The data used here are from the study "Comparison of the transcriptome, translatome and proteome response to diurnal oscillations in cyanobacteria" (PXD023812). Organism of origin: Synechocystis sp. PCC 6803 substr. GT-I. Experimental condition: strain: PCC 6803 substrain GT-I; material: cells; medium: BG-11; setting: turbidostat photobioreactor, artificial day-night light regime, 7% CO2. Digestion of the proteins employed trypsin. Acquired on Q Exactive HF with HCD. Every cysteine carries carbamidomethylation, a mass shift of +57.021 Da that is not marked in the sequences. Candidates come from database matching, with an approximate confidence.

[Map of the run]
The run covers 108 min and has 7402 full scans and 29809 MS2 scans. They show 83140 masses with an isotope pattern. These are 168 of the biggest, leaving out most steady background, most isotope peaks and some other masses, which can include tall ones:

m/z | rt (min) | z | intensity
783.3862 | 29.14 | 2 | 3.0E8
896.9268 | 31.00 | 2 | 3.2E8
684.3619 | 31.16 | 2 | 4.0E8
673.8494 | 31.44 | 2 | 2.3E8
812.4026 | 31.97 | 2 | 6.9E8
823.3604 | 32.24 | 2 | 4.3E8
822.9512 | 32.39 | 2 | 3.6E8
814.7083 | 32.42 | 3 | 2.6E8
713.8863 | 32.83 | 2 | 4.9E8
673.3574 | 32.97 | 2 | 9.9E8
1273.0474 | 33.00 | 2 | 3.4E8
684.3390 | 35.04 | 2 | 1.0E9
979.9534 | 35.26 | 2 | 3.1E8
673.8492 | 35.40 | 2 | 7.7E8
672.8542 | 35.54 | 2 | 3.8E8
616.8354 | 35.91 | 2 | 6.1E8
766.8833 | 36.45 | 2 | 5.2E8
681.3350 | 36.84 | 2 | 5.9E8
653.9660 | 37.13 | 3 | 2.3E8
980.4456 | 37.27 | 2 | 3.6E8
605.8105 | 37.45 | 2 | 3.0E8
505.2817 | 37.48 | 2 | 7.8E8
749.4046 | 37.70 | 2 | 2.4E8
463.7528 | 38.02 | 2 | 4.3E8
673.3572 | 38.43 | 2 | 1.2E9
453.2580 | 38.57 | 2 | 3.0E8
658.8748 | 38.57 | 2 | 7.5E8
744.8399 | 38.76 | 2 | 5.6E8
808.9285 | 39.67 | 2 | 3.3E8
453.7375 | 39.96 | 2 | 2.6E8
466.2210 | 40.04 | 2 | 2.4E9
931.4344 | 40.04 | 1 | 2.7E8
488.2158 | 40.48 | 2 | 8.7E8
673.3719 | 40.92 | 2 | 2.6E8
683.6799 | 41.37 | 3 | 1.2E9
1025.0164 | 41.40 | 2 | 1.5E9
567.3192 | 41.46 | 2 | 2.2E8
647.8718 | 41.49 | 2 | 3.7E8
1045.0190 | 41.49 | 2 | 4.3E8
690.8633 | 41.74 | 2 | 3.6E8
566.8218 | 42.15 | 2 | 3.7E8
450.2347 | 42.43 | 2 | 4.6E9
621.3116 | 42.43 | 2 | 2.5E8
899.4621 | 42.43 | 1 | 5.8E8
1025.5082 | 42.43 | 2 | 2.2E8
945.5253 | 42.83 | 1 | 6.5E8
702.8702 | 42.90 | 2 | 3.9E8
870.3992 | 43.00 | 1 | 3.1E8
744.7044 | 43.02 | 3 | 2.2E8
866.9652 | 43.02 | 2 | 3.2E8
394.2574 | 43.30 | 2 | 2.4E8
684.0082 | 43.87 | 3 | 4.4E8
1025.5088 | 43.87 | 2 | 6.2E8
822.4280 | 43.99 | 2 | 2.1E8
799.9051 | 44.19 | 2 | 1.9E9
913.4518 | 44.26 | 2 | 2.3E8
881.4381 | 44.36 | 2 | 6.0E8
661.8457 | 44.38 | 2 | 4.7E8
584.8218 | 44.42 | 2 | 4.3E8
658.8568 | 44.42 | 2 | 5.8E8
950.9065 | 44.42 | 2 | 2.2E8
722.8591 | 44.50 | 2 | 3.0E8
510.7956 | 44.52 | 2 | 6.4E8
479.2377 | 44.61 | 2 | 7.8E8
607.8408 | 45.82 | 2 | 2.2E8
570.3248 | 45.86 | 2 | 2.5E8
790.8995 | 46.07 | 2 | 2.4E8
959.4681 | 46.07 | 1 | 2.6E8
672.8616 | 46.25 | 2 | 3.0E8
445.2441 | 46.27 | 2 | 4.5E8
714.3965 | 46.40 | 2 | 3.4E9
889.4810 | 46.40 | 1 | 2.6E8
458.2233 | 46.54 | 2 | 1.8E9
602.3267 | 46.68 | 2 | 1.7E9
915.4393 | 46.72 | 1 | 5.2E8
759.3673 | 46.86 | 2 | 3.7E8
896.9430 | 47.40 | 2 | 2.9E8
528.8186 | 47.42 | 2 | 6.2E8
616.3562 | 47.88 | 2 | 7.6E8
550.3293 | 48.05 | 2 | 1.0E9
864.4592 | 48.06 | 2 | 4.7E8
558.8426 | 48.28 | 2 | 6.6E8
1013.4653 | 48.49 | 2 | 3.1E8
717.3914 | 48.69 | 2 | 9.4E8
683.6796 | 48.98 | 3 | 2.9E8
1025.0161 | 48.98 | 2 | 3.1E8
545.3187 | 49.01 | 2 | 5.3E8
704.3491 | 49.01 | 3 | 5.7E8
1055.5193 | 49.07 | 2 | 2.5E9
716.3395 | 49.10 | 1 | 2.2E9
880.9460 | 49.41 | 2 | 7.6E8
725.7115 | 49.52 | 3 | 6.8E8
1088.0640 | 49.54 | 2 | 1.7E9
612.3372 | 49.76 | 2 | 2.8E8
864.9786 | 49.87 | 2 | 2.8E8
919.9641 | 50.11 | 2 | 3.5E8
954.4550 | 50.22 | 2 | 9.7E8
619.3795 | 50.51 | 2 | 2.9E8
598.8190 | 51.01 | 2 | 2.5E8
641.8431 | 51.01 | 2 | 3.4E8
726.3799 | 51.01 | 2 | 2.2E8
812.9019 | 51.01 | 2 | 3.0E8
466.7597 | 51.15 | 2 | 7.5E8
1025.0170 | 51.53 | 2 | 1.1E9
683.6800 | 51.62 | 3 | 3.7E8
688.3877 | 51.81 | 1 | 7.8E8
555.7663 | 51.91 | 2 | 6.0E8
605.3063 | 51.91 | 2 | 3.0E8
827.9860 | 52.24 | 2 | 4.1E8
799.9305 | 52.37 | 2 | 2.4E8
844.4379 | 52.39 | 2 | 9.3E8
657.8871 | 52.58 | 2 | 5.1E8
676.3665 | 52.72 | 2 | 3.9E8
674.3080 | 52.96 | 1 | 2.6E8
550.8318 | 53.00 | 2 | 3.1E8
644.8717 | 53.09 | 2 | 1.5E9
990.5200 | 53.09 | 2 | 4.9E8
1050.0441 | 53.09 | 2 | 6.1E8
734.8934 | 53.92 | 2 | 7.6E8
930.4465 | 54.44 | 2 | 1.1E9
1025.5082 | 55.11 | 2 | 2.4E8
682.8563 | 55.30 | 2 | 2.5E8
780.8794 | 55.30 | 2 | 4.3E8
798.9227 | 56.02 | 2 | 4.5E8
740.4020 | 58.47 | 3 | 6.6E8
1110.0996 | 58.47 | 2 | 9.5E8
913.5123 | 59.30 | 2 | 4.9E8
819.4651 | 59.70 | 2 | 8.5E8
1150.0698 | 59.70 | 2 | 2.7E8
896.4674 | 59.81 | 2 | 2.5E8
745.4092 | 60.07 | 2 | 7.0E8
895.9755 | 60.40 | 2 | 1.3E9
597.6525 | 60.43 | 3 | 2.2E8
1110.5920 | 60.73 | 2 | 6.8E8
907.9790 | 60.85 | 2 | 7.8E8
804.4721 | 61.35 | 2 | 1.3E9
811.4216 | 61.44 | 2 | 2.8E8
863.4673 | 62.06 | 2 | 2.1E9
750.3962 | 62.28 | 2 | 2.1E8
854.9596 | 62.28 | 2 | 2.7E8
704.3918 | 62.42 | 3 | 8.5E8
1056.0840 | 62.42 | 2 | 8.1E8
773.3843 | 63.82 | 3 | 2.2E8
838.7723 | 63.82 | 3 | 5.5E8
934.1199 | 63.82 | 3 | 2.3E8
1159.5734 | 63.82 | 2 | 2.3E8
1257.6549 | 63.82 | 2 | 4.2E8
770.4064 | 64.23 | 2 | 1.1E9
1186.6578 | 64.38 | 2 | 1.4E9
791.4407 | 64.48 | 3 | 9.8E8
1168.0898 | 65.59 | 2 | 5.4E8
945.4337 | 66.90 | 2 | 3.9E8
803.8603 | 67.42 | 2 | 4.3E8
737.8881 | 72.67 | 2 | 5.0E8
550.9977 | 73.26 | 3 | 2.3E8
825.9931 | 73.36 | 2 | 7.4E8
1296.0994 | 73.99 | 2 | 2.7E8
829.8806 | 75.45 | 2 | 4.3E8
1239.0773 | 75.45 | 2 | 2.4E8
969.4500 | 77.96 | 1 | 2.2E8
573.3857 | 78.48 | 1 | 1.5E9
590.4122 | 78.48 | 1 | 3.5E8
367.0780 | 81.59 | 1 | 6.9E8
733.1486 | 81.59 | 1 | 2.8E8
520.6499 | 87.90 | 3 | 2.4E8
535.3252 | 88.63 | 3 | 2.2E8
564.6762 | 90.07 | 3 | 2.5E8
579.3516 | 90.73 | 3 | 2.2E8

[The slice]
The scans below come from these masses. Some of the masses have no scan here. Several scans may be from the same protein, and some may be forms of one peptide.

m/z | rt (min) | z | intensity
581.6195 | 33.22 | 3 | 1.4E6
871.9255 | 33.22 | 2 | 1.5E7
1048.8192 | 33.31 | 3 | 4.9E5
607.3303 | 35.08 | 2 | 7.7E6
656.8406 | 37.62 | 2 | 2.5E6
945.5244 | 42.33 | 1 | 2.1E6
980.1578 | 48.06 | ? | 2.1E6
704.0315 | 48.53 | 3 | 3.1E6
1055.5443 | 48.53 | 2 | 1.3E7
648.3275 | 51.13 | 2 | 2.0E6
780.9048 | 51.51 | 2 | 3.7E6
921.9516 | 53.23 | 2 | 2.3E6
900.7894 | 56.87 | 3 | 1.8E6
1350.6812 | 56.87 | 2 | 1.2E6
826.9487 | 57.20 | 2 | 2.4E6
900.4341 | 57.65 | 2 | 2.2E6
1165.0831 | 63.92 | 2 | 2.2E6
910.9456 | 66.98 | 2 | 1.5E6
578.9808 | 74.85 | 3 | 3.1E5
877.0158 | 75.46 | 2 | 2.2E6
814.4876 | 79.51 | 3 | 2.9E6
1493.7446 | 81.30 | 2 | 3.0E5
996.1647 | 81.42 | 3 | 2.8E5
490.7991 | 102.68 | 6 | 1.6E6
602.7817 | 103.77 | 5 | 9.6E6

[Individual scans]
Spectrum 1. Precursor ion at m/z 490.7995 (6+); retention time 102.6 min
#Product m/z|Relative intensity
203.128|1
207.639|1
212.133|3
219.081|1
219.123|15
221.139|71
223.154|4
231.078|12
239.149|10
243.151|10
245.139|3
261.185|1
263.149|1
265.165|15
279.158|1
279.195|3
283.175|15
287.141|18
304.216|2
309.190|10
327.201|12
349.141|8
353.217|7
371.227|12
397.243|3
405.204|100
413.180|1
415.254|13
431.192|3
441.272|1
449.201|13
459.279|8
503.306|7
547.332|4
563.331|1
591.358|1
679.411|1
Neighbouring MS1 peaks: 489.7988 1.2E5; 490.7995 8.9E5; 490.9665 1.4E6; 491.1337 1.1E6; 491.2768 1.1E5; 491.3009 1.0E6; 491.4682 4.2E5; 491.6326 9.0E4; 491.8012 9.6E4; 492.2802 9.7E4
Annotation: none made
Best match: no peptide assigned

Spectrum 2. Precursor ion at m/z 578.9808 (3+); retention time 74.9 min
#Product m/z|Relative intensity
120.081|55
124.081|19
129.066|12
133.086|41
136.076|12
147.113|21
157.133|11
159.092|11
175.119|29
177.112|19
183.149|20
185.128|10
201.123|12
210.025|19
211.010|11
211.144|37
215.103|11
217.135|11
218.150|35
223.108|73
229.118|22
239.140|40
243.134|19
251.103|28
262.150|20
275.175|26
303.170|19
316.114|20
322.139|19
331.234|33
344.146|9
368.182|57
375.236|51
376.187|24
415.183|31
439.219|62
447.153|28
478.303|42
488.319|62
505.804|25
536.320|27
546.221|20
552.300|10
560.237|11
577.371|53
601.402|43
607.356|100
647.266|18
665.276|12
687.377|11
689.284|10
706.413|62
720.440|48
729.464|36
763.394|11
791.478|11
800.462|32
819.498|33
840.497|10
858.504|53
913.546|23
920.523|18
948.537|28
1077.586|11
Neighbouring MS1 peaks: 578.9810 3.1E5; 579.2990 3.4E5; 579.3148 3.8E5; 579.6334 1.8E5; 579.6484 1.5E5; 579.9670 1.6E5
Annotation: 175.119 (y1 +R), 262.150 (y2 +S), 375.236 (y3 +L), 488.319 (y4 +I), 601.402 (y5 +L), 729.464 (y6 +Q), 858.504 (y7 +E), 251.103 (b2 +SY), 322.139 (b3 +A), 665.276 (b6 +LDD), 840.497 (y7-H2O), 647.266 (b6-H2O), 223.108 (a2), 344.146 (int LDD), 136.076 (imm. Y)
Best match: SYALDDLVEQLILSR
Est. probability: 99%
Protein: Slr0377 protein (slr0377, Q55591)
Looks chimeric with: VDAEMLEELEVFLAK/3 at m/z 579.30, with 147.113 (y1), 215.103 (b2), 218.150 (y2), 331.234 (y3), 415.183 (b4), 478.303 (y4), 546.221 (b5), 577.371 (y5), 706.413 (y6), 819.498 (y7), 948.537 (y8), 1077.586 (y9)

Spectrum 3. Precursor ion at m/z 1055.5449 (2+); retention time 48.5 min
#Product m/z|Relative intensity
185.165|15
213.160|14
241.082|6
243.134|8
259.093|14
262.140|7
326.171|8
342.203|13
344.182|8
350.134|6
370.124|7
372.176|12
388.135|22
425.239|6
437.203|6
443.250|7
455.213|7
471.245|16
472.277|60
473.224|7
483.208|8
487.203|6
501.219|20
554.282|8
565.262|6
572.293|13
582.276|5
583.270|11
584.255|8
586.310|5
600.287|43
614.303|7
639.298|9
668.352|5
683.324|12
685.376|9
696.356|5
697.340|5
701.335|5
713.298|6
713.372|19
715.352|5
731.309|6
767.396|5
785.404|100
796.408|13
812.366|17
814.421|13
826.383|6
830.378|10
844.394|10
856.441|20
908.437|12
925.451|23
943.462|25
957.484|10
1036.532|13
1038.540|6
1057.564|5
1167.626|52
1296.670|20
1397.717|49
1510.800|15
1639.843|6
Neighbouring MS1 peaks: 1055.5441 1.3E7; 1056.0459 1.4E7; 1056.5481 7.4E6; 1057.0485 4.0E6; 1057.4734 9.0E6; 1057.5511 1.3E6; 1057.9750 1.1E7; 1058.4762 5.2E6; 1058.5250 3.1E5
Annotation: 262.140 (y2 +DK), 472.277 (y4 +PL), 785.404 (y7 +PSE), 856.441 (y8 +A), 957.484 (y9 +T), 1167.626 (y11 +LP), 1296.670 (y12 +E), 1397.717 (y13 +T), 1510.800 (y14 +I), 1639.843 (y15 +E), 213.160 (b2 +VI), 342.203 (b3 +E), 471.245 (b4 +E), 600.287 (b5 +E), 713.372 (b6 +I), 814.421 (b7 +T), 943.462 (b8 +E), 767.396 (y7-H2O), 1036.532 (y10-H2O), 582.276 (b5-H2O), 796.408 (b7-H2O), 925.451 (b8-H2O), 1038.540 (b9-H2O), 185.165 (a2), 443.250 (a4), 572.293 (a5), 685.376 (a6), 241.082 (int EE-H2O), 243.134 (int IE), 259.093 (int EE), 326.171 (int PLD), 344.182 (int EIT), 370.124 (int EEE-H2O), 372.176 (int IEE), 388.135 (int EEE), 455.213 (int EPLD), 473.224 (int EEIT), 501.219 (int IEEE), 583.270 (int PTAPSE), 639.298 (int PSEPLD)
Best match: VIEEEITELPTAPSEPLDK
Est. probability: 99%
Protein: Slr1624 protein (slr1624, P74339)

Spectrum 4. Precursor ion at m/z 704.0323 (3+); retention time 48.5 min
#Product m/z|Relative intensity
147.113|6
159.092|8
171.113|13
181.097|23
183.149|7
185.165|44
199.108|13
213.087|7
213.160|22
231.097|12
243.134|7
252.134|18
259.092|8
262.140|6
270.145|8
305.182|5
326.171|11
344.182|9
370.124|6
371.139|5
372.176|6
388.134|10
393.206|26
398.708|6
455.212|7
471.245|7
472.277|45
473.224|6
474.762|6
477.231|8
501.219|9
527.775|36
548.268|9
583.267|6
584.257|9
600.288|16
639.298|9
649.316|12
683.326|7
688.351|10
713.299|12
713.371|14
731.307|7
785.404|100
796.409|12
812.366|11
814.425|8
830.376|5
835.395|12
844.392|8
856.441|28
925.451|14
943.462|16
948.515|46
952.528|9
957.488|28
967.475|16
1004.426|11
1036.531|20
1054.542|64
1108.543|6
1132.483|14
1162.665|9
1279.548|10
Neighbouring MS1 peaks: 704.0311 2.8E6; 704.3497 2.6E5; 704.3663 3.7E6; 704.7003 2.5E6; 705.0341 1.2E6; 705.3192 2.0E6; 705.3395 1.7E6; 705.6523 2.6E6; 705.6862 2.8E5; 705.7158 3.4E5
The same neutral mass as scan 3, at another charge and at about the same time. Shared peaks include that scan's b6, b7, b8, y2, y4, y7, y8 and y9.
Annotation: 147.113 (y1 +K), 262.140 (y2 +D), 472.277 (y4 +PL), 688.351 (y6 +SE), 785.404 (y7 +P), 393.206 (y7^2+), 856.441 (y8 +A), 957.488 (y9 +T), 1054.542 (y10 +P), 527.775 (y10^2+), 213.160 (b2 +VI), 471.245 (b4 +EE), 600.288 (b5 +E), 713.371 (b6 +I), 814.425 (b7 +T), 943.462 (b8 +E), 1036.531 (y10-H2O), 796.409 (b7-H2O), 925.451 (b8-H2O), 185.165 (a2), 171.113 (int PT-CO), 181.097 (int PT-H2O), 199.108 (int PT), 213.087 (int TE-H2O), 231.097 (int TE), 243.134 (int IE), 252.134 (int PTA-H2O), 259.092 (int EE), 270.145 (int PTA), 326.171 (int PLD), 344.182 (int EIT), 370.124 (int EEE-H2O), 372.176 (int IEE), 388.134 (int EEE), 455.212 (int EPLD), 473.224 (int EEIT), 501.219 (int IEEE), 639.298 (int PSEPLD)
Best match: VIEEEITELPTAPSEPLDK
Est. probability: 99%
Protein: Slr1624 protein (slr1624, P74339)

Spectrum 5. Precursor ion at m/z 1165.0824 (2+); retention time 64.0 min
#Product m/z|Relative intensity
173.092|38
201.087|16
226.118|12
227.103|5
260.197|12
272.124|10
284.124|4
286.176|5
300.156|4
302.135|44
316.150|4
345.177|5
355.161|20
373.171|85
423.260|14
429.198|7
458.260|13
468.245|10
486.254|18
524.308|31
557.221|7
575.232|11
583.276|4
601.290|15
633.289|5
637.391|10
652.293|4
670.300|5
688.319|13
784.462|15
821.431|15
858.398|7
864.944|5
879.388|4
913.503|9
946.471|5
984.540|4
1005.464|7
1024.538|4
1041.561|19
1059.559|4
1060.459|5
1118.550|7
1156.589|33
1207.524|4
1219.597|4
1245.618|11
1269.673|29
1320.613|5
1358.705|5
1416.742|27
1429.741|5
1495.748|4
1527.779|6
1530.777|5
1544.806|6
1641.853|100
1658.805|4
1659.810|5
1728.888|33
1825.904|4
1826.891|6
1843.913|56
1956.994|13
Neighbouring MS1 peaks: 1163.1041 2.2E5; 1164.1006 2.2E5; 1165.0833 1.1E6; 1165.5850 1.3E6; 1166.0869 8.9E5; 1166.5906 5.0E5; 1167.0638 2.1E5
Annotation: 260.197 (y2 +IK), 423.260 (y3 +Y), 524.308 (y4 +T), 637.391 (y5 +I), 784.462 (y6 +F), 913.503 (y7 +E), 1041.561 (y8 +Q), 1156.589 (y9 +D), 1269.673 (y10 +L), 1416.742 (y11 +F), 1544.806 (y12 +Q), 1641.853 (y13 +P), 821.431 (y13^2+), 1728.888 (y14 +S), 864.944 (y14^2+), 1843.913 (y15 +D), 1956.994 (y16 +I), 173.092 (b2 +TA), 302.135 (b3 +E), 373.171 (b4 +A), 486.254 (b5 +I), 688.319 (b7 +DS), 1024.538 (y8-NH3), 1527.779 (y12-NH3), 1825.904 (y15-H2O), 1826.891 (y15-NH3), 284.124 (b3-H2O), 355.161 (b4-H2O), 468.245 (b5-H2O), 583.276 (b6-H2O), 670.300 (b7-H2O), 345.177 (a4), 458.260 (a5), 201.087 (int AE), 226.118 (int PQ), 272.124 (int AEA), 300.156 (int AID), 316.150 (int IDS), 429.198 (int EAID)
Best match: TAEAIDSPQFLDQEFITYIK
Est. probability: 99%
Protein: Slr0209 protein (slr0209, Q55782)
Looks chimeric with: LTDPEIQTALGELGGWSLQGNK/2 at m/z 1164.10, with 946.471 (y9), 1059.559 (y10), 1245.618 (y12), 1358.705 (y13), 1429.741 (y14)

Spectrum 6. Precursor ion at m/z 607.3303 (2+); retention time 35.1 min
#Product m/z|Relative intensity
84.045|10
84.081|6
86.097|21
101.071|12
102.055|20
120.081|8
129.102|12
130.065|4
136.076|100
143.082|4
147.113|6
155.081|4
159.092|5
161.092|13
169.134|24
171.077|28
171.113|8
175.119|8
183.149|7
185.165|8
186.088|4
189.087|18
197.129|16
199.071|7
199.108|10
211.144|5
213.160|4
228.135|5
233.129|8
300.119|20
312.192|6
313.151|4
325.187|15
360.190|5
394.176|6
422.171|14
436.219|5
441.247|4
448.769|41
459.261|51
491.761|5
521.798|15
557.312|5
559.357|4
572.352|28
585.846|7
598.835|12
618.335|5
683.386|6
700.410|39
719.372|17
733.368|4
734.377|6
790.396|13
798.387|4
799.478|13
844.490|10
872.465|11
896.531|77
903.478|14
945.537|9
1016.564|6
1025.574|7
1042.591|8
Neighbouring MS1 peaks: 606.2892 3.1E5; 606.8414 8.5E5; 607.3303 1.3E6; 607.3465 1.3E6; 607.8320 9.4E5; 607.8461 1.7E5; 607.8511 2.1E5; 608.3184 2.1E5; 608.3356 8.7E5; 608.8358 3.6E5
Annotation: 175.119 (y1 +R), 572.352 (y5), 700.410 (y6 +Q), 799.478 (y7 +V), 896.531 (y8 +P), 448.769 (y8^2+), 1025.574 (y9 +E), 189.087 (b2 +TS), 683.386 (y6-NH3), 171.077 (b2-H2O), 300.119 (b3-H2O), 161.092 (a2), 169.134 (int PV-CO), 171.113 (int LG), 197.129 (int PV), 228.135 (int VQ), 325.187 (int PVQ), 84.045 (imm. E-H2O), 86.097 (imm. L/I), 101.071 (imm. Q), 102.055 (imm. E)
Best match: TSEPVQLGNLR
Est. probability: 99%
Protein: Slr1624 protein (slr1624, P74339)
Looks chimeric with: TPILTNEDLAK/2 at m/z 607.84, with 147.113 (y1), 199.108 (b2), 312.192 (b3), 790.396 (y7), 903.478 (y8), 1016.564 (y9)

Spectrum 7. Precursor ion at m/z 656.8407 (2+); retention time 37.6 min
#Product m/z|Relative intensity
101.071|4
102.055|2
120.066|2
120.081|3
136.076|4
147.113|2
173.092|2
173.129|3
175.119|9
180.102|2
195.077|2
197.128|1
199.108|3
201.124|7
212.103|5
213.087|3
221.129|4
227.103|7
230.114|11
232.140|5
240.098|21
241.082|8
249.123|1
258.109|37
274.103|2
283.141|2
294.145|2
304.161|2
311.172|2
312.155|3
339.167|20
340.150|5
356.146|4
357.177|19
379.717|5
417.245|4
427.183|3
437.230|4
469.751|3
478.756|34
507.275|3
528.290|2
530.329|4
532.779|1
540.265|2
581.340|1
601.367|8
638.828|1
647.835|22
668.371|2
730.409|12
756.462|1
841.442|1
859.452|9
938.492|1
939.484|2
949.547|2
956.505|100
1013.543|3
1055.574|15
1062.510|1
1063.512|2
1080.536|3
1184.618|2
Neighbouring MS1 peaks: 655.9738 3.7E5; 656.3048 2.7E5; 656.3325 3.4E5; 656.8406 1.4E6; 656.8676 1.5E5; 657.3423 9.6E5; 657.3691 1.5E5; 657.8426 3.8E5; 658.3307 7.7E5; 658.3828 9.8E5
Annotation: 175.119 (y1 +R), 304.161 (y2 +E), 417.245 (y3 +I), 530.329 (y4 +L), 601.367 (y5 +A), 730.409 (y6 +E), 859.452 (y7 +E), 956.505 (y8 +P), 478.756 (y8^2+), 1055.574 (y9 +V), 528.290 (y9^2+), 1184.618 (y10 +E), 258.109 (b2 +QE), 357.177 (b3 +V), 841.442 (y7-H2O), 938.492 (y8-H2O), 939.484 (y8-NH3), 469.751 (y8-H2O^2+), 240.098 (b2-H2O), 241.082 (b2-NH3), 339.167 (b3-H2O), 340.150 (b3-NH3), 101.071 (a1), 230.114 (a2), 647.835 (p-H2O^2+), 197.128 (int VP), 199.108 (int PE-CO), 227.103 (int PE), 356.146 (int PEE), 427.183 (int PEEA), 540.265 (int PEEAL), 102.055 (imm. E)
Best match: QEVPEEALIER
Est. probability: 99%
Protein: Slr0209 protein (slr0209, Q55782)

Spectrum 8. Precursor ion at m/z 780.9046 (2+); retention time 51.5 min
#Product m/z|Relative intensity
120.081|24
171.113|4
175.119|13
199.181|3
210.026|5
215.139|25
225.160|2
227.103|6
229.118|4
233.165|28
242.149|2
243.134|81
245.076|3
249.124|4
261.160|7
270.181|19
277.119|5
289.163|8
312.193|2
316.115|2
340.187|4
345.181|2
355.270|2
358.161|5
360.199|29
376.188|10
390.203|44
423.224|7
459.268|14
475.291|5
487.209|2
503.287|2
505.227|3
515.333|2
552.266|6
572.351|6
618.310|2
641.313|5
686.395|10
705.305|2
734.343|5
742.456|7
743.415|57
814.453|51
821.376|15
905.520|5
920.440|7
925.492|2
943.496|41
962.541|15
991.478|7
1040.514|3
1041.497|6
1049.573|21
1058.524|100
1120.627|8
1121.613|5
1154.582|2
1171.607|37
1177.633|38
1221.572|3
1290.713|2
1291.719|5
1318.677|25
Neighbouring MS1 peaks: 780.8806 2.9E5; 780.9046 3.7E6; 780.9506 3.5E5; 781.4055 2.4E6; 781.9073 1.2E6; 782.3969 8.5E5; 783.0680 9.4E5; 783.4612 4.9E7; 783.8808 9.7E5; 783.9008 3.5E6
Annotation: 175.119 (y1 +R), 289.163 (y2 +N), 360.199 (y3 +A), 459.268 (y4 +V), 572.351 (y5 +L), 686.395 (y6 +N), 743.415 (y7 +G), 814.453 (y8 +A), 943.496 (y9 +E), 1058.524 (y10 +D), 1171.607 (y11 +I), 1318.677 (y12 +F), 243.134 (b2 +LE), 390.203 (b3 +F), 503.287 (b4 +I), 618.310 (b5 +D), 925.492 (y9-H2O), 1040.514 (y10-H2O), 1041.497 (y10-NH3), 1154.582 (y11-NH3), 215.139 (a2), 475.291 (a4), 171.113 (int VA), 229.118 (int ID), 233.165 (int FI-CO), 245.076 (int DE), 249.124 (int EF-CO), 261.160 (int FI), 277.119 (int EF), 316.115 (int DEA), 358.161 (int IDE), 376.188 (int FID), 505.227 (int EFID), 120.081 (imm. F)
Best match: LEFIDEAGNLVANR
Est. probability: 99%
Protein: Slr1624 protein (slr1624, P74339)
Looks chimeric with: VGIIGASGYGGIQLVR/2 at m/z 780.45, with 270.181 (b3), 515.333 (y4), 742.456 (y7), 905.520 (y8), 962.541 (y9), 1049.573 (y10), 1177.633 (y12), 1290.713 (y13)

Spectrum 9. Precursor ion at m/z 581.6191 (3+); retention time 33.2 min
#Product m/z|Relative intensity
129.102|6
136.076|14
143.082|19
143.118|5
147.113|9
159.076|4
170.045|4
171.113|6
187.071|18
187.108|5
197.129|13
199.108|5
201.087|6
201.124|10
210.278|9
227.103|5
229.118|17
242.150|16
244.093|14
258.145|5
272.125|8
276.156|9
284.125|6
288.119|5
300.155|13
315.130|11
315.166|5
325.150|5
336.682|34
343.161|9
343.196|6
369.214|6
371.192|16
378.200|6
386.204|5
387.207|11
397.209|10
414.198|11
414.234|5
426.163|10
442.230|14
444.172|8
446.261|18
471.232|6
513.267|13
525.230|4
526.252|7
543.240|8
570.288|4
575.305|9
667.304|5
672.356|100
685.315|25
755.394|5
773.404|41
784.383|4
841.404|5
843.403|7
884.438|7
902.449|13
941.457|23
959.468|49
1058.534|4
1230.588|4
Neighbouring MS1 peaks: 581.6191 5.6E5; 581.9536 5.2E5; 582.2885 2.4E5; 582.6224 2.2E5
Annotation: 147.113 (y1 +K), 276.156 (y2 +E), 446.261 (y4 +GL), 575.305 (y5 +E), 672.356 (y6 +P), 336.682 (y6^2+), 773.404 (y7 +T), 387.207 (y7^2+), 902.449 (y8 +E), 959.468 (y9 +G), 1058.534 (y10 +V), 1230.588 (y12 +GD), 143.082 (b2 +AA), 242.150 (b3 +V), 371.192 (b4 +E), 442.230 (b5 +A), 513.267 (b6 +A), 570.288 (b7 +G), 685.315 (b8 +D), 784.383 (b9 +V), 841.404 (b10 +G), 129.102 (y1-H2O), 258.145 (y2-H2O), 755.394 (y7-H2O), 378.200 (y7-H2O^2+), 884.438 (y8-H2O), 941.457 (y9-H2O), 471.232 (y9-H2O^2+), 667.304 (b8-H2O), 343.196 (a4), 414.234 (a5), 143.118 (int AV-CO), 159.076 (int GE-CO), 171.113 (int AV), 187.071 (int GE), 199.108 (int TP), 201.087 (int EA), 201.124 (int VE-CO), 227.103 (int PE), 229.118 (int VE), 244.093 (int AGD), 272.125 (int EAA), 284.125 (int PEG), 288.119 (int GET), 300.155 (int AVE), 315.130 (int AAGD), 343.161 (int AGDV), 397.209 (int PEGL), 526.252 (int PEGLE)
Best match: AAVEAAGDVGETPEGLEK
Est. probability: 99%
Protein: Negative aliphatic amidase regulator (amiC, P74390)

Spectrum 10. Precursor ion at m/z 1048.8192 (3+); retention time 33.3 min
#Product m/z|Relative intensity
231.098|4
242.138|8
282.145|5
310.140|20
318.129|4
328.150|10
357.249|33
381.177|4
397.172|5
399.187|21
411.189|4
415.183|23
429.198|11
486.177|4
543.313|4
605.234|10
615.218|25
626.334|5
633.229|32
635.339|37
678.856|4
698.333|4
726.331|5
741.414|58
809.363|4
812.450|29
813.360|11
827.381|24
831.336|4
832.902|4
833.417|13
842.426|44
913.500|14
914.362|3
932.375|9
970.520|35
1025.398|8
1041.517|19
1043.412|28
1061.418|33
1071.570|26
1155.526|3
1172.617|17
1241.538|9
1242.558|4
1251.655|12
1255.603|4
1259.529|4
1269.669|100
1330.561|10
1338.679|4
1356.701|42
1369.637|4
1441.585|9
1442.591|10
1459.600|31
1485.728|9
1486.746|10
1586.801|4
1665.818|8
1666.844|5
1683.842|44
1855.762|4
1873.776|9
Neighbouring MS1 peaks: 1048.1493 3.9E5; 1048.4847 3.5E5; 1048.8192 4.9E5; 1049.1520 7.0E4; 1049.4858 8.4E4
Annotation: 357.249 (y3 +PIK), 543.313 (y5 +GE), 741.414 (y7 +PT), 812.450 (y8 +A), 913.500 (y9 +T), 970.520 (y10 +G), 1071.570 (y11 +T), 1172.617 (y12 +T), 1269.669 (y13 +P), 635.339 (y13^2+), 1356.701 (y14 +S), 678.856 (y14^2+), 1586.801 (y16 +TE), 1683.842 (y17 +P), 842.426 (y17^2+), 1041.517 (y21^2+), 1255.603 (y25^2+), 633.229 (b7), 831.336 (b9 +PT), 932.375 (b10 +T), 1061.418 (b11 +E), 1259.529 (b13 +PT), 1330.561 (b14 +A), 1459.600 (b15 +E), 1873.776 (b19), 1251.655 (y13-H2O), 626.334 (y13-H2O^2+), 1338.679 (y14-H2O), 833.417 (y17-H2O^2+), 486.177 (b6-H2O), 615.218 (b7-H2O), 914.362 (b10-H2O), 1043.412 (b11-H2O), 1441.585 (b15-H2O), 1855.762 (b19-H2O), 605.234 (a7), 231.098 (int TE), 310.140 (int TEP-H2O), 318.129 (int TES), 328.150 (int TEP), 399.187 (int EPTA), 415.183 (int PTES), 429.198 (int TEPT), 1442.591 (b15-H2O iso1)
Best match: ACGGGTEPTTEPTAEPTESPTTGTAPTGEPIK at M+2
Est. probability: 99%
Protein: Negative aliphatic amidase regulator (amiC, P74390)

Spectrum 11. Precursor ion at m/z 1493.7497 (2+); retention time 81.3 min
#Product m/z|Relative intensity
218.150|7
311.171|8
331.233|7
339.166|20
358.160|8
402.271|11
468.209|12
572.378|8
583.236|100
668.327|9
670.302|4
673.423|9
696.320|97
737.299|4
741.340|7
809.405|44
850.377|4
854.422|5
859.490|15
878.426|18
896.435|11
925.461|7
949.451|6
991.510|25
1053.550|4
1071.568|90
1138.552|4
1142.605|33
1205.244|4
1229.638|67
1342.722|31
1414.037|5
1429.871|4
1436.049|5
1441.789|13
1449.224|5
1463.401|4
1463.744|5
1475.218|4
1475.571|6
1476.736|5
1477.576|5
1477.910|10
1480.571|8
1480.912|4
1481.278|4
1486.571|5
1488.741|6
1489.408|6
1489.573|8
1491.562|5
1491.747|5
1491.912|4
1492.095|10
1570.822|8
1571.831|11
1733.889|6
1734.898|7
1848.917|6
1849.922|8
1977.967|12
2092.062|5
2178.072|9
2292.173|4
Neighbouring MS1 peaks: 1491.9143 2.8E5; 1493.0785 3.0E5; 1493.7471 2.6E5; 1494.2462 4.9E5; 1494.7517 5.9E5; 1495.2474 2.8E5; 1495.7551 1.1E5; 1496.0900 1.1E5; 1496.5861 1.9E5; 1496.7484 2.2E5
Annotation: 218.150 (y2 +AK), 331.233 (y3 +L), 402.271 (y4 +A), 572.378 (y6 +GL), 673.423 (y7 +T), 859.490 (y9 +GE), 1071.568 (y11 +PD), 1142.605 (y12 +A), 1229.638 (y13 +S), 1342.722 (y14 +I), 1441.789 (y15 +V), 1570.822 (y16 +E), 1733.889 (y17 +Y), 1848.917 (y18 +D), 1977.967 (y19 +E), 2178.072 (y21 +SL), 339.166 (b3 +(-17.03)-QNI), 468.209 (b4 +E), 583.236 (b5 +D), 696.320 (b6 +I), 809.405 (b7 +L), 896.435 (b8 +S), 1138.552 (b10 +LE), 1053.550 (y11-H2O), 878.426 (b8-H2O), 991.510 (b9-H2O), 311.171 (a3), 668.327 (a6), 358.160 (int IED), 1571.831 (y16 iso1), 1734.898 (y17 iso1), 1849.922 (y18 iso1)
Best match: (-17.03)-QNIEDILSLEDYEVISAPDGETGLALAK
Est. probability: 99%
Protein: histidine kinase (sll1555, P74288)

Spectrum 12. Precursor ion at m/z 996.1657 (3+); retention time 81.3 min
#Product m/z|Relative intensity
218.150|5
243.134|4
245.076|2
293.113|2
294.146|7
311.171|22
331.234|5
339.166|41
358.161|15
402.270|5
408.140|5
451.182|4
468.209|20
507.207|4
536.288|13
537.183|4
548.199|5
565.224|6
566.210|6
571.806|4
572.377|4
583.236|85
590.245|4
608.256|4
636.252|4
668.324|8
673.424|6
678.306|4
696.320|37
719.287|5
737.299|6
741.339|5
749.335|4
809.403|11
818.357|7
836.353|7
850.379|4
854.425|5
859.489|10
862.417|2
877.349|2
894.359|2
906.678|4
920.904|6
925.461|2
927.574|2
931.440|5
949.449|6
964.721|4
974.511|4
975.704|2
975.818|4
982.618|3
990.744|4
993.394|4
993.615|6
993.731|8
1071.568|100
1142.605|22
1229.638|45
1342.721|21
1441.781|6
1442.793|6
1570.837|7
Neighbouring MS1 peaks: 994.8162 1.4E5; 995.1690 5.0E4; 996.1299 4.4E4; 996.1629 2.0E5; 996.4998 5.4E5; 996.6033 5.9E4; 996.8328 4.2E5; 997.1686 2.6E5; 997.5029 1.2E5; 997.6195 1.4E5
Same neutral mass as scan 11, in a different charge state and at about the same time. Recurring here: scan 11's y7, y9, y11, y12, y13, y14, y15 and y16.
Annotation: 218.150 (y2 +AK), 331.234 (y3 +L), 402.270 (y4 +A), 572.377 (y6 +GL), 673.424 (y7 +T), 859.489 (y9 +GE), 974.511 (y10 +D), 1071.568 (y11 +P), 536.288 (y11^2+), 1142.605 (y12 +A), 571.806 (y12^2+), 1229.638 (y13 +S), 1342.721 (y14 +I), 1441.781 (y15 +V), 1570.837 (y16 +E), 339.166 (b3 +(-17.03)-QNI), 468.209 (b4 +E), 583.236 (b5 +D), 696.320 (b6 +I), 809.403 (b7 +L), 451.182 (b4-NH3), 565.224 (b5-H2O), 566.210 (b5-NH3), 678.306 (b6-H2O), 311.171 (a3), 668.324 (a6), 243.134 (int IE), 245.076 (int ED), 293.113 (int YE), 358.161 (int IED), 408.140 (int EDY), 507.207 (int DYEV), 537.183 (int EDYE), 1442.793 (y15 iso1)
Best match: (-17.03)-QNIEDILSLEDYEVISAPDGETGLALAK
Est. probability: 99%
Protein: histidine kinase (sll1555, P74288)

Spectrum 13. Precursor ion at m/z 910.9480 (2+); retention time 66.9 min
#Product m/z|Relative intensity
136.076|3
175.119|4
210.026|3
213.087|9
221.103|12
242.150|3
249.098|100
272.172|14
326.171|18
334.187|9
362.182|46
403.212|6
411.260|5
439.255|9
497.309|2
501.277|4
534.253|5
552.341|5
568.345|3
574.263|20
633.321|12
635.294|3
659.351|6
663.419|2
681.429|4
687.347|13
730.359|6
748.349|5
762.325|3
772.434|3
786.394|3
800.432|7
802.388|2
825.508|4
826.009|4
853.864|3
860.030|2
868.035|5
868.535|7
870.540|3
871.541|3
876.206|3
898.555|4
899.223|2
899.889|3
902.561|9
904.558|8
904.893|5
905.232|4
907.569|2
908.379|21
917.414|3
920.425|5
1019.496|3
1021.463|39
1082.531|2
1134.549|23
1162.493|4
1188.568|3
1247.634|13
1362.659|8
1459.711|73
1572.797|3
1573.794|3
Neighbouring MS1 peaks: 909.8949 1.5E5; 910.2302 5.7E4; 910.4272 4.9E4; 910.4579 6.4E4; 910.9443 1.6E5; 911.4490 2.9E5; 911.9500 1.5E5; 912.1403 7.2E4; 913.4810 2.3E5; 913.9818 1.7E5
Annotation: 175.119 (y1 +R), 272.172 (y2 +P), 403.212 (y3 +M), 534.253 (y4 +M), 633.321 (y5 +V), 748.349 (y6 +D), 908.379 (y7 +C), 1021.463 (y8 +L), 1134.549 (y9 +I), 1247.634 (y10 +L), 1362.659 (y11 +D), 1459.711 (y12 +P), 730.359 (y12^2+), 1572.797 (y13 +L), 249.098 (b2 +(-17.03)-QH), 362.182 (b3 +L), 574.263 (b5 +PD), 687.347 (b6 +L), 800.432 (b7 +I), 1188.568 (b10 +LCD), 221.103 (a2), 334.187 (a3), 659.351 (a6), 772.434 (a7), 213.087 (int PD), 326.171 (int LPD), 439.255 (int LPDL), 552.341 (int PDLIL), 1573.794 (y13 iso1)
Best match: (-17.03)-QHLPDLILCDVMMPR
Est. probability: 99%
Protein: histidine kinase (sll1555, P74288)

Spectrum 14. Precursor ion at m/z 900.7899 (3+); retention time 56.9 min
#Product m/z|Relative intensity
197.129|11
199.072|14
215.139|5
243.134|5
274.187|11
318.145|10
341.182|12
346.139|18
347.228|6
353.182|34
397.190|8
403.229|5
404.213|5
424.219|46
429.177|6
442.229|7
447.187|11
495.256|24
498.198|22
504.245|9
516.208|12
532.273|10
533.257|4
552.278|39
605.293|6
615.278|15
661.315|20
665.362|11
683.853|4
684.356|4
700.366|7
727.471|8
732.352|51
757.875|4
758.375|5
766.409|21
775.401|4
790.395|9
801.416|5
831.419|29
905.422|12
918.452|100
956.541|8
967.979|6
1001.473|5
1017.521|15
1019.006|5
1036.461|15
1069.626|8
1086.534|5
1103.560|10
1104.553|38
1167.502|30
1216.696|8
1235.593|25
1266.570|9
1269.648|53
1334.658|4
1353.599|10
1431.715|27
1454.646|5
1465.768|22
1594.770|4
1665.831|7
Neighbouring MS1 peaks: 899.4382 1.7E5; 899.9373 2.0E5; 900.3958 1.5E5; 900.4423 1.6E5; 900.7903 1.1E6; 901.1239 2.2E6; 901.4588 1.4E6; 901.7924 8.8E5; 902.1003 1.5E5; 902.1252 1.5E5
Annotation: 274.187 (y2 +VR), 403.229 (y3 +E), 532.273 (y4 +E), 661.315 (y5 +E), 732.352 (y6 +A), 831.419 (y7 +V), 918.452 (y8 +S), 1017.521 (y9 +V), 1104.553 (y10 +S), 1235.593 (y11 +M), 1334.658 (y12 +V), 1431.715 (y13 +P), 1594.770 (y14 +Y), 967.979 (y17^2+ +PDK), 1103.560 (y20^2+ +GLT), 353.182 (b3 +(-17.03)-QIQ), 424.219 (b4 +A), 495.256 (b5 +A), 552.278 (b6 +G), 665.362 (b7 +L), 766.409 (b8 +T), 1269.648 (b12), 683.853 (b13^2+ +P), 1465.768 (b14 +V), 1086.534 (y10-H2O), 790.395 (b15-NH3^2+), 1665.831 (b16-H2O), 197.129 (a2), 215.139 (int LT), 341.182 (int PDK), 442.229 (int TPDK), 504.245 (int PDKY), 700.366 (int PDKYPV), 684.356 (b13^2+ iso1)
Best match: (-17.03)-QIQAAGLTPDKYPVMSVSVAEEEVR
Est. probability: 99%
Protein: Negative aliphatic amidase regulator (amiC, P74390)
Looks chimeric with: ELVNQFLNDPALVTVK/2 at m/z 900.50, with 243.134 (b2), 347.228 (y3), 727.471 (y7), 956.541 (y9), 1069.626 (y10), 1216.696 (y11)

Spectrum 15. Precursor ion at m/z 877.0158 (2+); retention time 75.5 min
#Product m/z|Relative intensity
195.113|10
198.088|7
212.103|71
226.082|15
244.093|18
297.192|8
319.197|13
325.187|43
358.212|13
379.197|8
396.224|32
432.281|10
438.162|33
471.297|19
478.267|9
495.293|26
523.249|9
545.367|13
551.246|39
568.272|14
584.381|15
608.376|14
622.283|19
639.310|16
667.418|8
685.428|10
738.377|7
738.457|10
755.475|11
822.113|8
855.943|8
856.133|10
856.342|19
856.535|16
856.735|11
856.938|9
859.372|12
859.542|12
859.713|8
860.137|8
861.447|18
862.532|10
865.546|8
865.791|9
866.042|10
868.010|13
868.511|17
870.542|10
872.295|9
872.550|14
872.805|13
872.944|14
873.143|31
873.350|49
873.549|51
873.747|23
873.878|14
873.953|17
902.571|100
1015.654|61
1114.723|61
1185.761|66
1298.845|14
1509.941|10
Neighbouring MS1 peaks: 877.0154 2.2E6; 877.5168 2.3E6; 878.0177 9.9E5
Annotation: 319.197 (y3 +TAK), 432.281 (y4 +L), 545.367 (y5 +L), 902.571 (y8 +PFI), 1015.654 (y9 +I), 1114.723 (y10 +V), 1185.761 (y11 +A), 1298.845 (y12 +L), 1509.941 (y14 +PN), 755.475 (y14^2+), 244.093 (b2 +QD), 568.272 (b5 +PNL), 639.310 (b6 +A), 738.377 (b7 +V), 584.381 (y11-H2O^2+), 226.082 (b2-H2O), 438.162 (b4-NH3), 551.246 (b5-NH3), 622.283 (b6-NH3), 868.010 (p-H2O^2+), 868.511 (p-NH3^2+), 212.103 (int PN), 325.187 (int PNL), 358.212 (int IPF), 396.224 (int PNLA), 471.297 (int IPFI), 495.293 (int PNLAV), 608.376 (int PNLAVI), 685.428 (int PFILLT)
Best match: QDPNLAVIPFILLTAK
Est. probability: 99%
Protein: histidine kinase (sll1555, P74288)

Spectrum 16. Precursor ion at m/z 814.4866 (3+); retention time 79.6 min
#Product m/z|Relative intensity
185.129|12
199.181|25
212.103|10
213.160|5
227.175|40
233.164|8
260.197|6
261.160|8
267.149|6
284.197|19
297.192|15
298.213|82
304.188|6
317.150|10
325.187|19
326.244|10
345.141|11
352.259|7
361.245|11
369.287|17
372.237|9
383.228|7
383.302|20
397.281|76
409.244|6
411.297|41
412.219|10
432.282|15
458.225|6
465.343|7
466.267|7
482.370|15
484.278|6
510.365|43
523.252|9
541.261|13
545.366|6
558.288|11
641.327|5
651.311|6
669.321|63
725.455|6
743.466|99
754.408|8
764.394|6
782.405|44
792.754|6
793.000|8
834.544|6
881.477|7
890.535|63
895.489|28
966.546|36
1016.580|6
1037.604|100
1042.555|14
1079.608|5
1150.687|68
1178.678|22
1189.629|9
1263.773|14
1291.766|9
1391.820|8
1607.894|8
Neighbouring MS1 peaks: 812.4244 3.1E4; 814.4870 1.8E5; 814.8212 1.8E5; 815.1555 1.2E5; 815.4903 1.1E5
Annotation: 260.197 (y2 +LK), 361.245 (y3 +T), 432.282 (y4 +A), 545.366 (y5 +I), 743.466 (y7 +PT), 372.237 (y7^2+), 890.535 (y8 +F), 1037.604 (y9 +F), 1150.687 (y10 +L), 1263.773 (y11 +I), 1391.820 (y12 +Q), 1607.894 (y14 +SE), 966.546 (y18^2+), 227.175 (b2 +IL), 298.213 (b3 +A), 411.297 (b4 +L), 510.365 (b5 +V), 834.544 (b9), 1178.678 (b12 +SEQ), 1291.766 (b13 +I), 725.455 (y7-H2O), 199.181 (a2), 383.302 (a4), 482.370 (a5), 185.129 (int LA), 212.103 (int PGG), 213.160 (int LV), 233.164 (int LF-CO), 261.160 (int LF), 284.197 (int ALV), 325.187 (int PGGI), 345.141 (int SEQ), 383.228 (int PTIA), 397.281 (int LALV), 412.219 (int PGGIS), 458.225 (int ISEQ), 484.278 (int EQIL), 541.261 (int PGGISE)
Best match: ILALVPGGISEQILFFPTIATLK
Est. probability: 99%
Protein: Slr0606 protein (slr0606, P74753)

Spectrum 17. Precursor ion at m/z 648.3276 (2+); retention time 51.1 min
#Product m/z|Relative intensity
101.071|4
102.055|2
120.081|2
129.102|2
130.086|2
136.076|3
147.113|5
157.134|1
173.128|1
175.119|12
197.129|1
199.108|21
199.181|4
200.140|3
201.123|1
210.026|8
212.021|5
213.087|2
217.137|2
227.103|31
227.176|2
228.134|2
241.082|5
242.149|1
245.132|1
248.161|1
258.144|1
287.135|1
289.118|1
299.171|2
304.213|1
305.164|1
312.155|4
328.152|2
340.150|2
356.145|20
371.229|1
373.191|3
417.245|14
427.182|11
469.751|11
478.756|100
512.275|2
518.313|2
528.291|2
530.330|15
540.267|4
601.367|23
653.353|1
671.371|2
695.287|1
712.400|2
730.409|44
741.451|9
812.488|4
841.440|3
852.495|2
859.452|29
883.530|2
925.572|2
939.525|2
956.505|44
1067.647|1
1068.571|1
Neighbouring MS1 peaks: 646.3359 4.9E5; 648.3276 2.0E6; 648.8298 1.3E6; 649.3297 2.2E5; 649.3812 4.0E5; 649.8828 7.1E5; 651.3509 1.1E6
Compared with scan 7, the neutral mass is about 17.03 Da lighter. Shared peaks include that scan's y3, y4, y5, y6, y7, y8, y8^2+ and y9^2+. Shifted by that mass: scan 7's b2 to 241.082, b3 to 340.150.
Annotation: 175.119 (y1 +R), 417.245 (y3 +IE), 530.330 (y4 +L), 601.367 (y5 +A), 730.409 (y6 +E), 859.452 (y7 +E), 956.505 (y8 +P), 478.756 (y8^2+), 528.291 (y9^2+ +V), 241.082 (b2 +(-17.03)-QE), 340.150 (b3 +V), 695.287 (b6 +PEE), 287.135 (y2-NH3), 712.400 (y6-H2O), 841.440 (y7-H2O), 469.751 (y8-H2O^2+), 213.087 (a2), 312.155 (a3), 197.129 (int VP), 199.108 (int PE-CO), 199.181 (int LI-CO), 227.103 (int PE), 227.176 (int LI), 356.145 (int PEE), 427.182 (int PEEA), 540.267 (int PEEAL), 653.353 (int PEEALI), 101.071 (imm. Q), 102.055 (imm. E)
Best match: (-17.03)-QEVPEEALIER
Est. probability: 99%
Protein: Slr0209 protein (slr0209, Q55782)

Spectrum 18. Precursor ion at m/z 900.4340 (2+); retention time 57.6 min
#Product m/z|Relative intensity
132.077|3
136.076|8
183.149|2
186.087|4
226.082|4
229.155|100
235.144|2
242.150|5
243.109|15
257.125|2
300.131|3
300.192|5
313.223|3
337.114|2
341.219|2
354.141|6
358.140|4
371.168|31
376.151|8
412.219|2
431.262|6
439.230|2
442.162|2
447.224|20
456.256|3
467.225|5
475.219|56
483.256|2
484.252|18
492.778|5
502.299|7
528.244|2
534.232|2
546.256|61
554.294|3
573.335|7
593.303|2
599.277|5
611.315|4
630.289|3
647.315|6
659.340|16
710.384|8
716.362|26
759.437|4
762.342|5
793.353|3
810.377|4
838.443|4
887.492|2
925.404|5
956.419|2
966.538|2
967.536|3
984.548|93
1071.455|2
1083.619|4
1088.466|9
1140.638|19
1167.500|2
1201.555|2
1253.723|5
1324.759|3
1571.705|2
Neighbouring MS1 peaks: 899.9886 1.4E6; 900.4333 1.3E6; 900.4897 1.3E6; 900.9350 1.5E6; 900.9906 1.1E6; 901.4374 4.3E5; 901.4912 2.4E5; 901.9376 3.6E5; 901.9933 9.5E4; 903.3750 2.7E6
Annotation: 229.155 (y2 +PL), 300.192 (y3 +A), 243.109 (b2 +NQ), 371.168 (b3 +Q), 484.252 (b4 +I), 647.315 (b5 +Y), 810.377 (b6 +Y), 1088.466 (b8 +YD), 1201.555 (b9 +L), 1571.705 (b13), 226.082 (b2-NH3), 354.141 (b3-NH3), 467.225 (b4-NH3), 630.289 (b5-NH3), 793.353 (b6-NH3), 956.419 (b7-NH3), 456.256 (a4), 300.131 (int GQN), 442.162 (int YYD), 136.076 (imm. Y)
Best match: NQQIYYYDLGQNAPL
Est. probability: 99%
Protein: Slr0209 protein (slr0209, Q55782)

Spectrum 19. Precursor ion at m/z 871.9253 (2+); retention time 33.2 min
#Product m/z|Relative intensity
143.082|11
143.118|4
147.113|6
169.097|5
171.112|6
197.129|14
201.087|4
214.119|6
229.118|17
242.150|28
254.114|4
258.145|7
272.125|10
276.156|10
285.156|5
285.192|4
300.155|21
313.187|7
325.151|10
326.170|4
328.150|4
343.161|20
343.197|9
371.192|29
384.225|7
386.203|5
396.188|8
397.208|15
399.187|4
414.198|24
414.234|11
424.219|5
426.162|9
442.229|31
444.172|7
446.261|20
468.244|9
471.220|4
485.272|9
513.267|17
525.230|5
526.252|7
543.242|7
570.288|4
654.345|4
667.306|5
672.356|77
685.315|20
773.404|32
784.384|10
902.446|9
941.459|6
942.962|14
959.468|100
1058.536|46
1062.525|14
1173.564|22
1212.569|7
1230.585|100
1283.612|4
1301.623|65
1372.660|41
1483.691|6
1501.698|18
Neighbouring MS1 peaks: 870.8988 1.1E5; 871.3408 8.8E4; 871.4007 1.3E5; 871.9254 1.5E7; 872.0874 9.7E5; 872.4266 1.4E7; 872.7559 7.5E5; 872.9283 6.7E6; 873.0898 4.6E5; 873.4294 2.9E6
Same neutral mass as scan 9, at another charge and at about the same time. Recurring here: that scan's y2, y4, y6, y7, y8, y9, y10 and y12.
Annotation: 147.113 (y1 +K), 276.156 (y2 +E), 446.261 (y4 +GL), 672.356 (y6 +PE), 773.404 (y7 +T), 902.446 (y8 +E), 959.468 (y9 +G), 1058.536 (y10 +V), 1173.564 (y11 +D), 1230.585 (y12 +G), 1301.623 (y13 +A), 1372.660 (y14 +A), 1501.698 (y15 +E), 143.082 (b2 +AA), 242.150 (b3 +V), 371.192 (b4 +E), 442.229 (b5 +A), 513.267 (b6 +A), 570.288 (b7 +G), 685.315 (b8 +D), 784.384 (b9 +V), 258.145 (y2-H2O), 654.345 (y6-H2O), 941.459 (y9-H2O), 1212.569 (y12-H2O), 1283.612 (y13-H2O), 1483.691 (y15-H2O), 424.219 (b5-H2O), 667.306 (b8-H2O), 343.197 (a4), 414.234 (a5), 485.272 (a6), 143.118 (int AV-CO), 171.112 (int AV), 201.087 (int EA), 229.118 (int VE), 254.114 (int EAA-H2O), 272.125 (int EAA), 300.155 (int AVE), 328.150 (int ETP), 343.161 (int AGDV), 397.208 (int PEGL), 526.252 (int PEGLE)
Best match: AAVEAAGDVGETPEGLEK
Est. probability: 99%
Protein: Negative aliphatic amidase regulator (amiC, P74390)

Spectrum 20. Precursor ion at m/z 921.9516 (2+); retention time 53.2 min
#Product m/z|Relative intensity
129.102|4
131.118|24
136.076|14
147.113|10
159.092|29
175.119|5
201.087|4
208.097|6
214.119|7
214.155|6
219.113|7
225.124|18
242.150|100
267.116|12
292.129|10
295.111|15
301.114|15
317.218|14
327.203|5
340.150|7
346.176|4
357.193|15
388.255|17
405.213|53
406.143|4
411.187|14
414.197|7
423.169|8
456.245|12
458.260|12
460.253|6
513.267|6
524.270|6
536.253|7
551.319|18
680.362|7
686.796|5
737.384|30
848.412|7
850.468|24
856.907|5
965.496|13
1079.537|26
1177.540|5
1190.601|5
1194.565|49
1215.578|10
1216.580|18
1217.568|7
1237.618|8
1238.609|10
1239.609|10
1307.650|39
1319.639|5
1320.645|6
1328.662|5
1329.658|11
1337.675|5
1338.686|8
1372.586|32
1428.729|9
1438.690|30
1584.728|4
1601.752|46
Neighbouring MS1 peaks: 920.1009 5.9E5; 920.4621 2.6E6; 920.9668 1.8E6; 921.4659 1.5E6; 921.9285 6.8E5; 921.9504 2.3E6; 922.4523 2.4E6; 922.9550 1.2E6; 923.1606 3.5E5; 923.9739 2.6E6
Annotation: 147.113 (y1 +K), 317.218 (y3 +GL), 388.255 (y4 +A), 551.319 (y5 +Y), 680.362 (y6 +E), 737.384 (y7 +G), 850.468 (y8 +L), 965.496 (y9 +D), 1079.537 (y10 +N), 1194.565 (y11 +D), 1307.650 (y12 +L), 1438.690 (y13 +M), 1601.752 (y14 +Y), 242.150 (b2 +IQ), 405.213 (b3 +Y), 536.253 (b4 +M), 129.102 (y1-H2O), 1177.540 (y11-NH3), 1584.728 (y14-NH3), 225.124 (b2-NH3), 214.155 (a2), 267.116 (int YM-CO), 292.129 (int QY), 295.111 (int YM), 423.169 (int QYM), 136.076 (imm. Y)
Best match: IQYMLDNDLGEYAGLK
Est. probability: 99%
Protein: Slr0209 protein (slr0209, Q55782)

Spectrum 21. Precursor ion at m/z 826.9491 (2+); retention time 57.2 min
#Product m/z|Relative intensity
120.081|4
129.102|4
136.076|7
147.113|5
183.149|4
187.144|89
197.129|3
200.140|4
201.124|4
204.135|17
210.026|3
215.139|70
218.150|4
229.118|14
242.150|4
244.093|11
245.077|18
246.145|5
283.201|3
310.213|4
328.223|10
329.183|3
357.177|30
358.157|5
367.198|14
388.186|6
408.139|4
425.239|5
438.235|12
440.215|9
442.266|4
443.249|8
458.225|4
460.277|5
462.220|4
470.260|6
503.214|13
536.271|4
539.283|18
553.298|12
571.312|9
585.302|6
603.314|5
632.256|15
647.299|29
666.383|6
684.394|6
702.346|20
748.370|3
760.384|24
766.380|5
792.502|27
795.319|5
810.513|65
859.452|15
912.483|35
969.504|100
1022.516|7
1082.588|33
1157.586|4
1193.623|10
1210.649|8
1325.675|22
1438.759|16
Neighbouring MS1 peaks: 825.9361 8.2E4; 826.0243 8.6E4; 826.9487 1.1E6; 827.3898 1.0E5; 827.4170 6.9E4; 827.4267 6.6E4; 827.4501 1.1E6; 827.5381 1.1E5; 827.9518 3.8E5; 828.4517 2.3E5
Annotation: 147.113 (y1 +K), 204.135 (y2 +G), 367.198 (y3 +Y), 438.235 (y4 +A), 539.283 (y5 +T), 702.346 (y6 +Y), 912.483 (y8 +PI), 969.504 (y9 +G), 1082.588 (y10 +L), 1210.649 (y11 +Q), 1325.675 (y12 +D), 1438.759 (y13 +L), 215.139 (b2 +TI), 328.223 (b3 +L), 443.249 (b4 +D), 571.312 (b5 +Q), 684.394 (b6 +L), 129.102 (y1-H2O), 1193.623 (y11-NH3), 197.129 (b2-H2O), 310.213 (b3-H2O), 425.239 (b4-H2O), 553.298 (b5-H2O), 666.383 (b6-H2O), 187.144 (a2), 201.124 (int LD-CO), 229.118 (int LD), 242.150 (int QL), 244.093 (int DQ), 357.177 (int LDQ), 470.260 (int ILDQ), 136.076 (imm. Y)
Best match: TILDQLGPIYTAYGK
Est. probability: 99%
Protein: Slr0377 protein (slr0377, Q55591)

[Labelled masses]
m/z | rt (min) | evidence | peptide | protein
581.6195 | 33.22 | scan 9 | AAVEAAGDVGETPEGLEK | amiC
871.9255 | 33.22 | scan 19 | AAVEAAGDVGETPEGLEK | amiC
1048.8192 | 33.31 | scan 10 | ACGGGTEPTTEPTAEPTESPTTGTAPTGEPIK at M+2 | amiC
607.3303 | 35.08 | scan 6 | TSEPVQLGNLR | Slr1624 protein (P74339)
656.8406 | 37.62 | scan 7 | QEVPEEALIER | Slr0209 protein (Q55782)
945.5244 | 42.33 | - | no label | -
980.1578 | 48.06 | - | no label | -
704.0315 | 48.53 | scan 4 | VIEEEITELPTAPSEPLDK | Slr1624 protein (P74339)
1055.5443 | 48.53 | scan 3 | VIEEEITELPTAPSEPLDK | Slr1624 protein (P74339)
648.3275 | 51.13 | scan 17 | (-17.03)-QEVPEEALIER | Slr0209 protein (Q55782)
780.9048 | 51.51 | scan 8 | LEFIDEAGNLVANR | Slr1624 protein (P74339)
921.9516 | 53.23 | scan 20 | IQYMLDNDLGEYAGLK | Slr0209 protein (Q55782)
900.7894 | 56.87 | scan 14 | (-17.03)-QIQAAGLTPDKYPVMSVSVAEEEVR | amiC
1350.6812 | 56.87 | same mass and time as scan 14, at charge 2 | (-17.03)-QIQAAGLTPDKYPVMSVSVAEEEVR | amiC
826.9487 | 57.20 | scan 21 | TILDQLGPIYTAYGK | Slr0377 protein (Q55591)
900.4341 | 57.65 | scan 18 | NQQIYYYDLGQNAPL | Slr0209 protein (Q55782)
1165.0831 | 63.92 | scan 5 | TAEAIDSPQFLDQEFITYIK | Slr0209 protein (Q55782)
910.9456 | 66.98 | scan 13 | (-17.03)-QHLPDLILCDVMMPR | histidine kinase (P74288)
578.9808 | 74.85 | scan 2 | SYALDDLVEQLILSR | Slr0377 protein (Q55591)
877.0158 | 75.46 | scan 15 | QDPNLAVIPFILLTAK | histidine kinase (P74288)
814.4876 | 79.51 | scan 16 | ILALVPGGISEQILFFPTIATLK | Slr0606 protein (P74753)
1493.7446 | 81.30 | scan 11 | (-17.03)-QNIEDILSLEDYEVISAPDGETGLALAK | histidine kinase (P74288)
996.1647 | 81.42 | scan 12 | (-17.03)-QNIEDILSLEDYEVISAPDGETGLALAK | histidine kinase (P74288)
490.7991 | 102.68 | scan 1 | no label | -
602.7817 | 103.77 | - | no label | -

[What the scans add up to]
- Scans 2 and 21: 2 peptides of Slr0377 protein (slr0377, Q55591). These scans cover residues 88-102 and 357-371 of its 409 residues.
- Scans 3, 4, 6 and 8: 3 peptides of Slr1624 protein (slr1624, P74339). These scans cover residues 52-62, 266-279 and 432-450 of its 458 residues.
- Scans 5, 7, 17, 18 and 20: 4 peptides of Slr0209 protein (slr0209, Q55782). These scans cover residues 40-50, 63-98 and 334-348 of its 348 residues.
- Scans 9, 10, 14 and 19: 3 peptides of Negative aliphatic amidase regulator (amiC, P74390). These scans cover residues 26-57, 264-288 and 346-363 of its 446 residues.
- Scans 11, 12, 13 and 15: 3 peptides of histidine kinase (sll1555, P74288). These scans cover residues 15-57 and 69-84 of its 368 residues.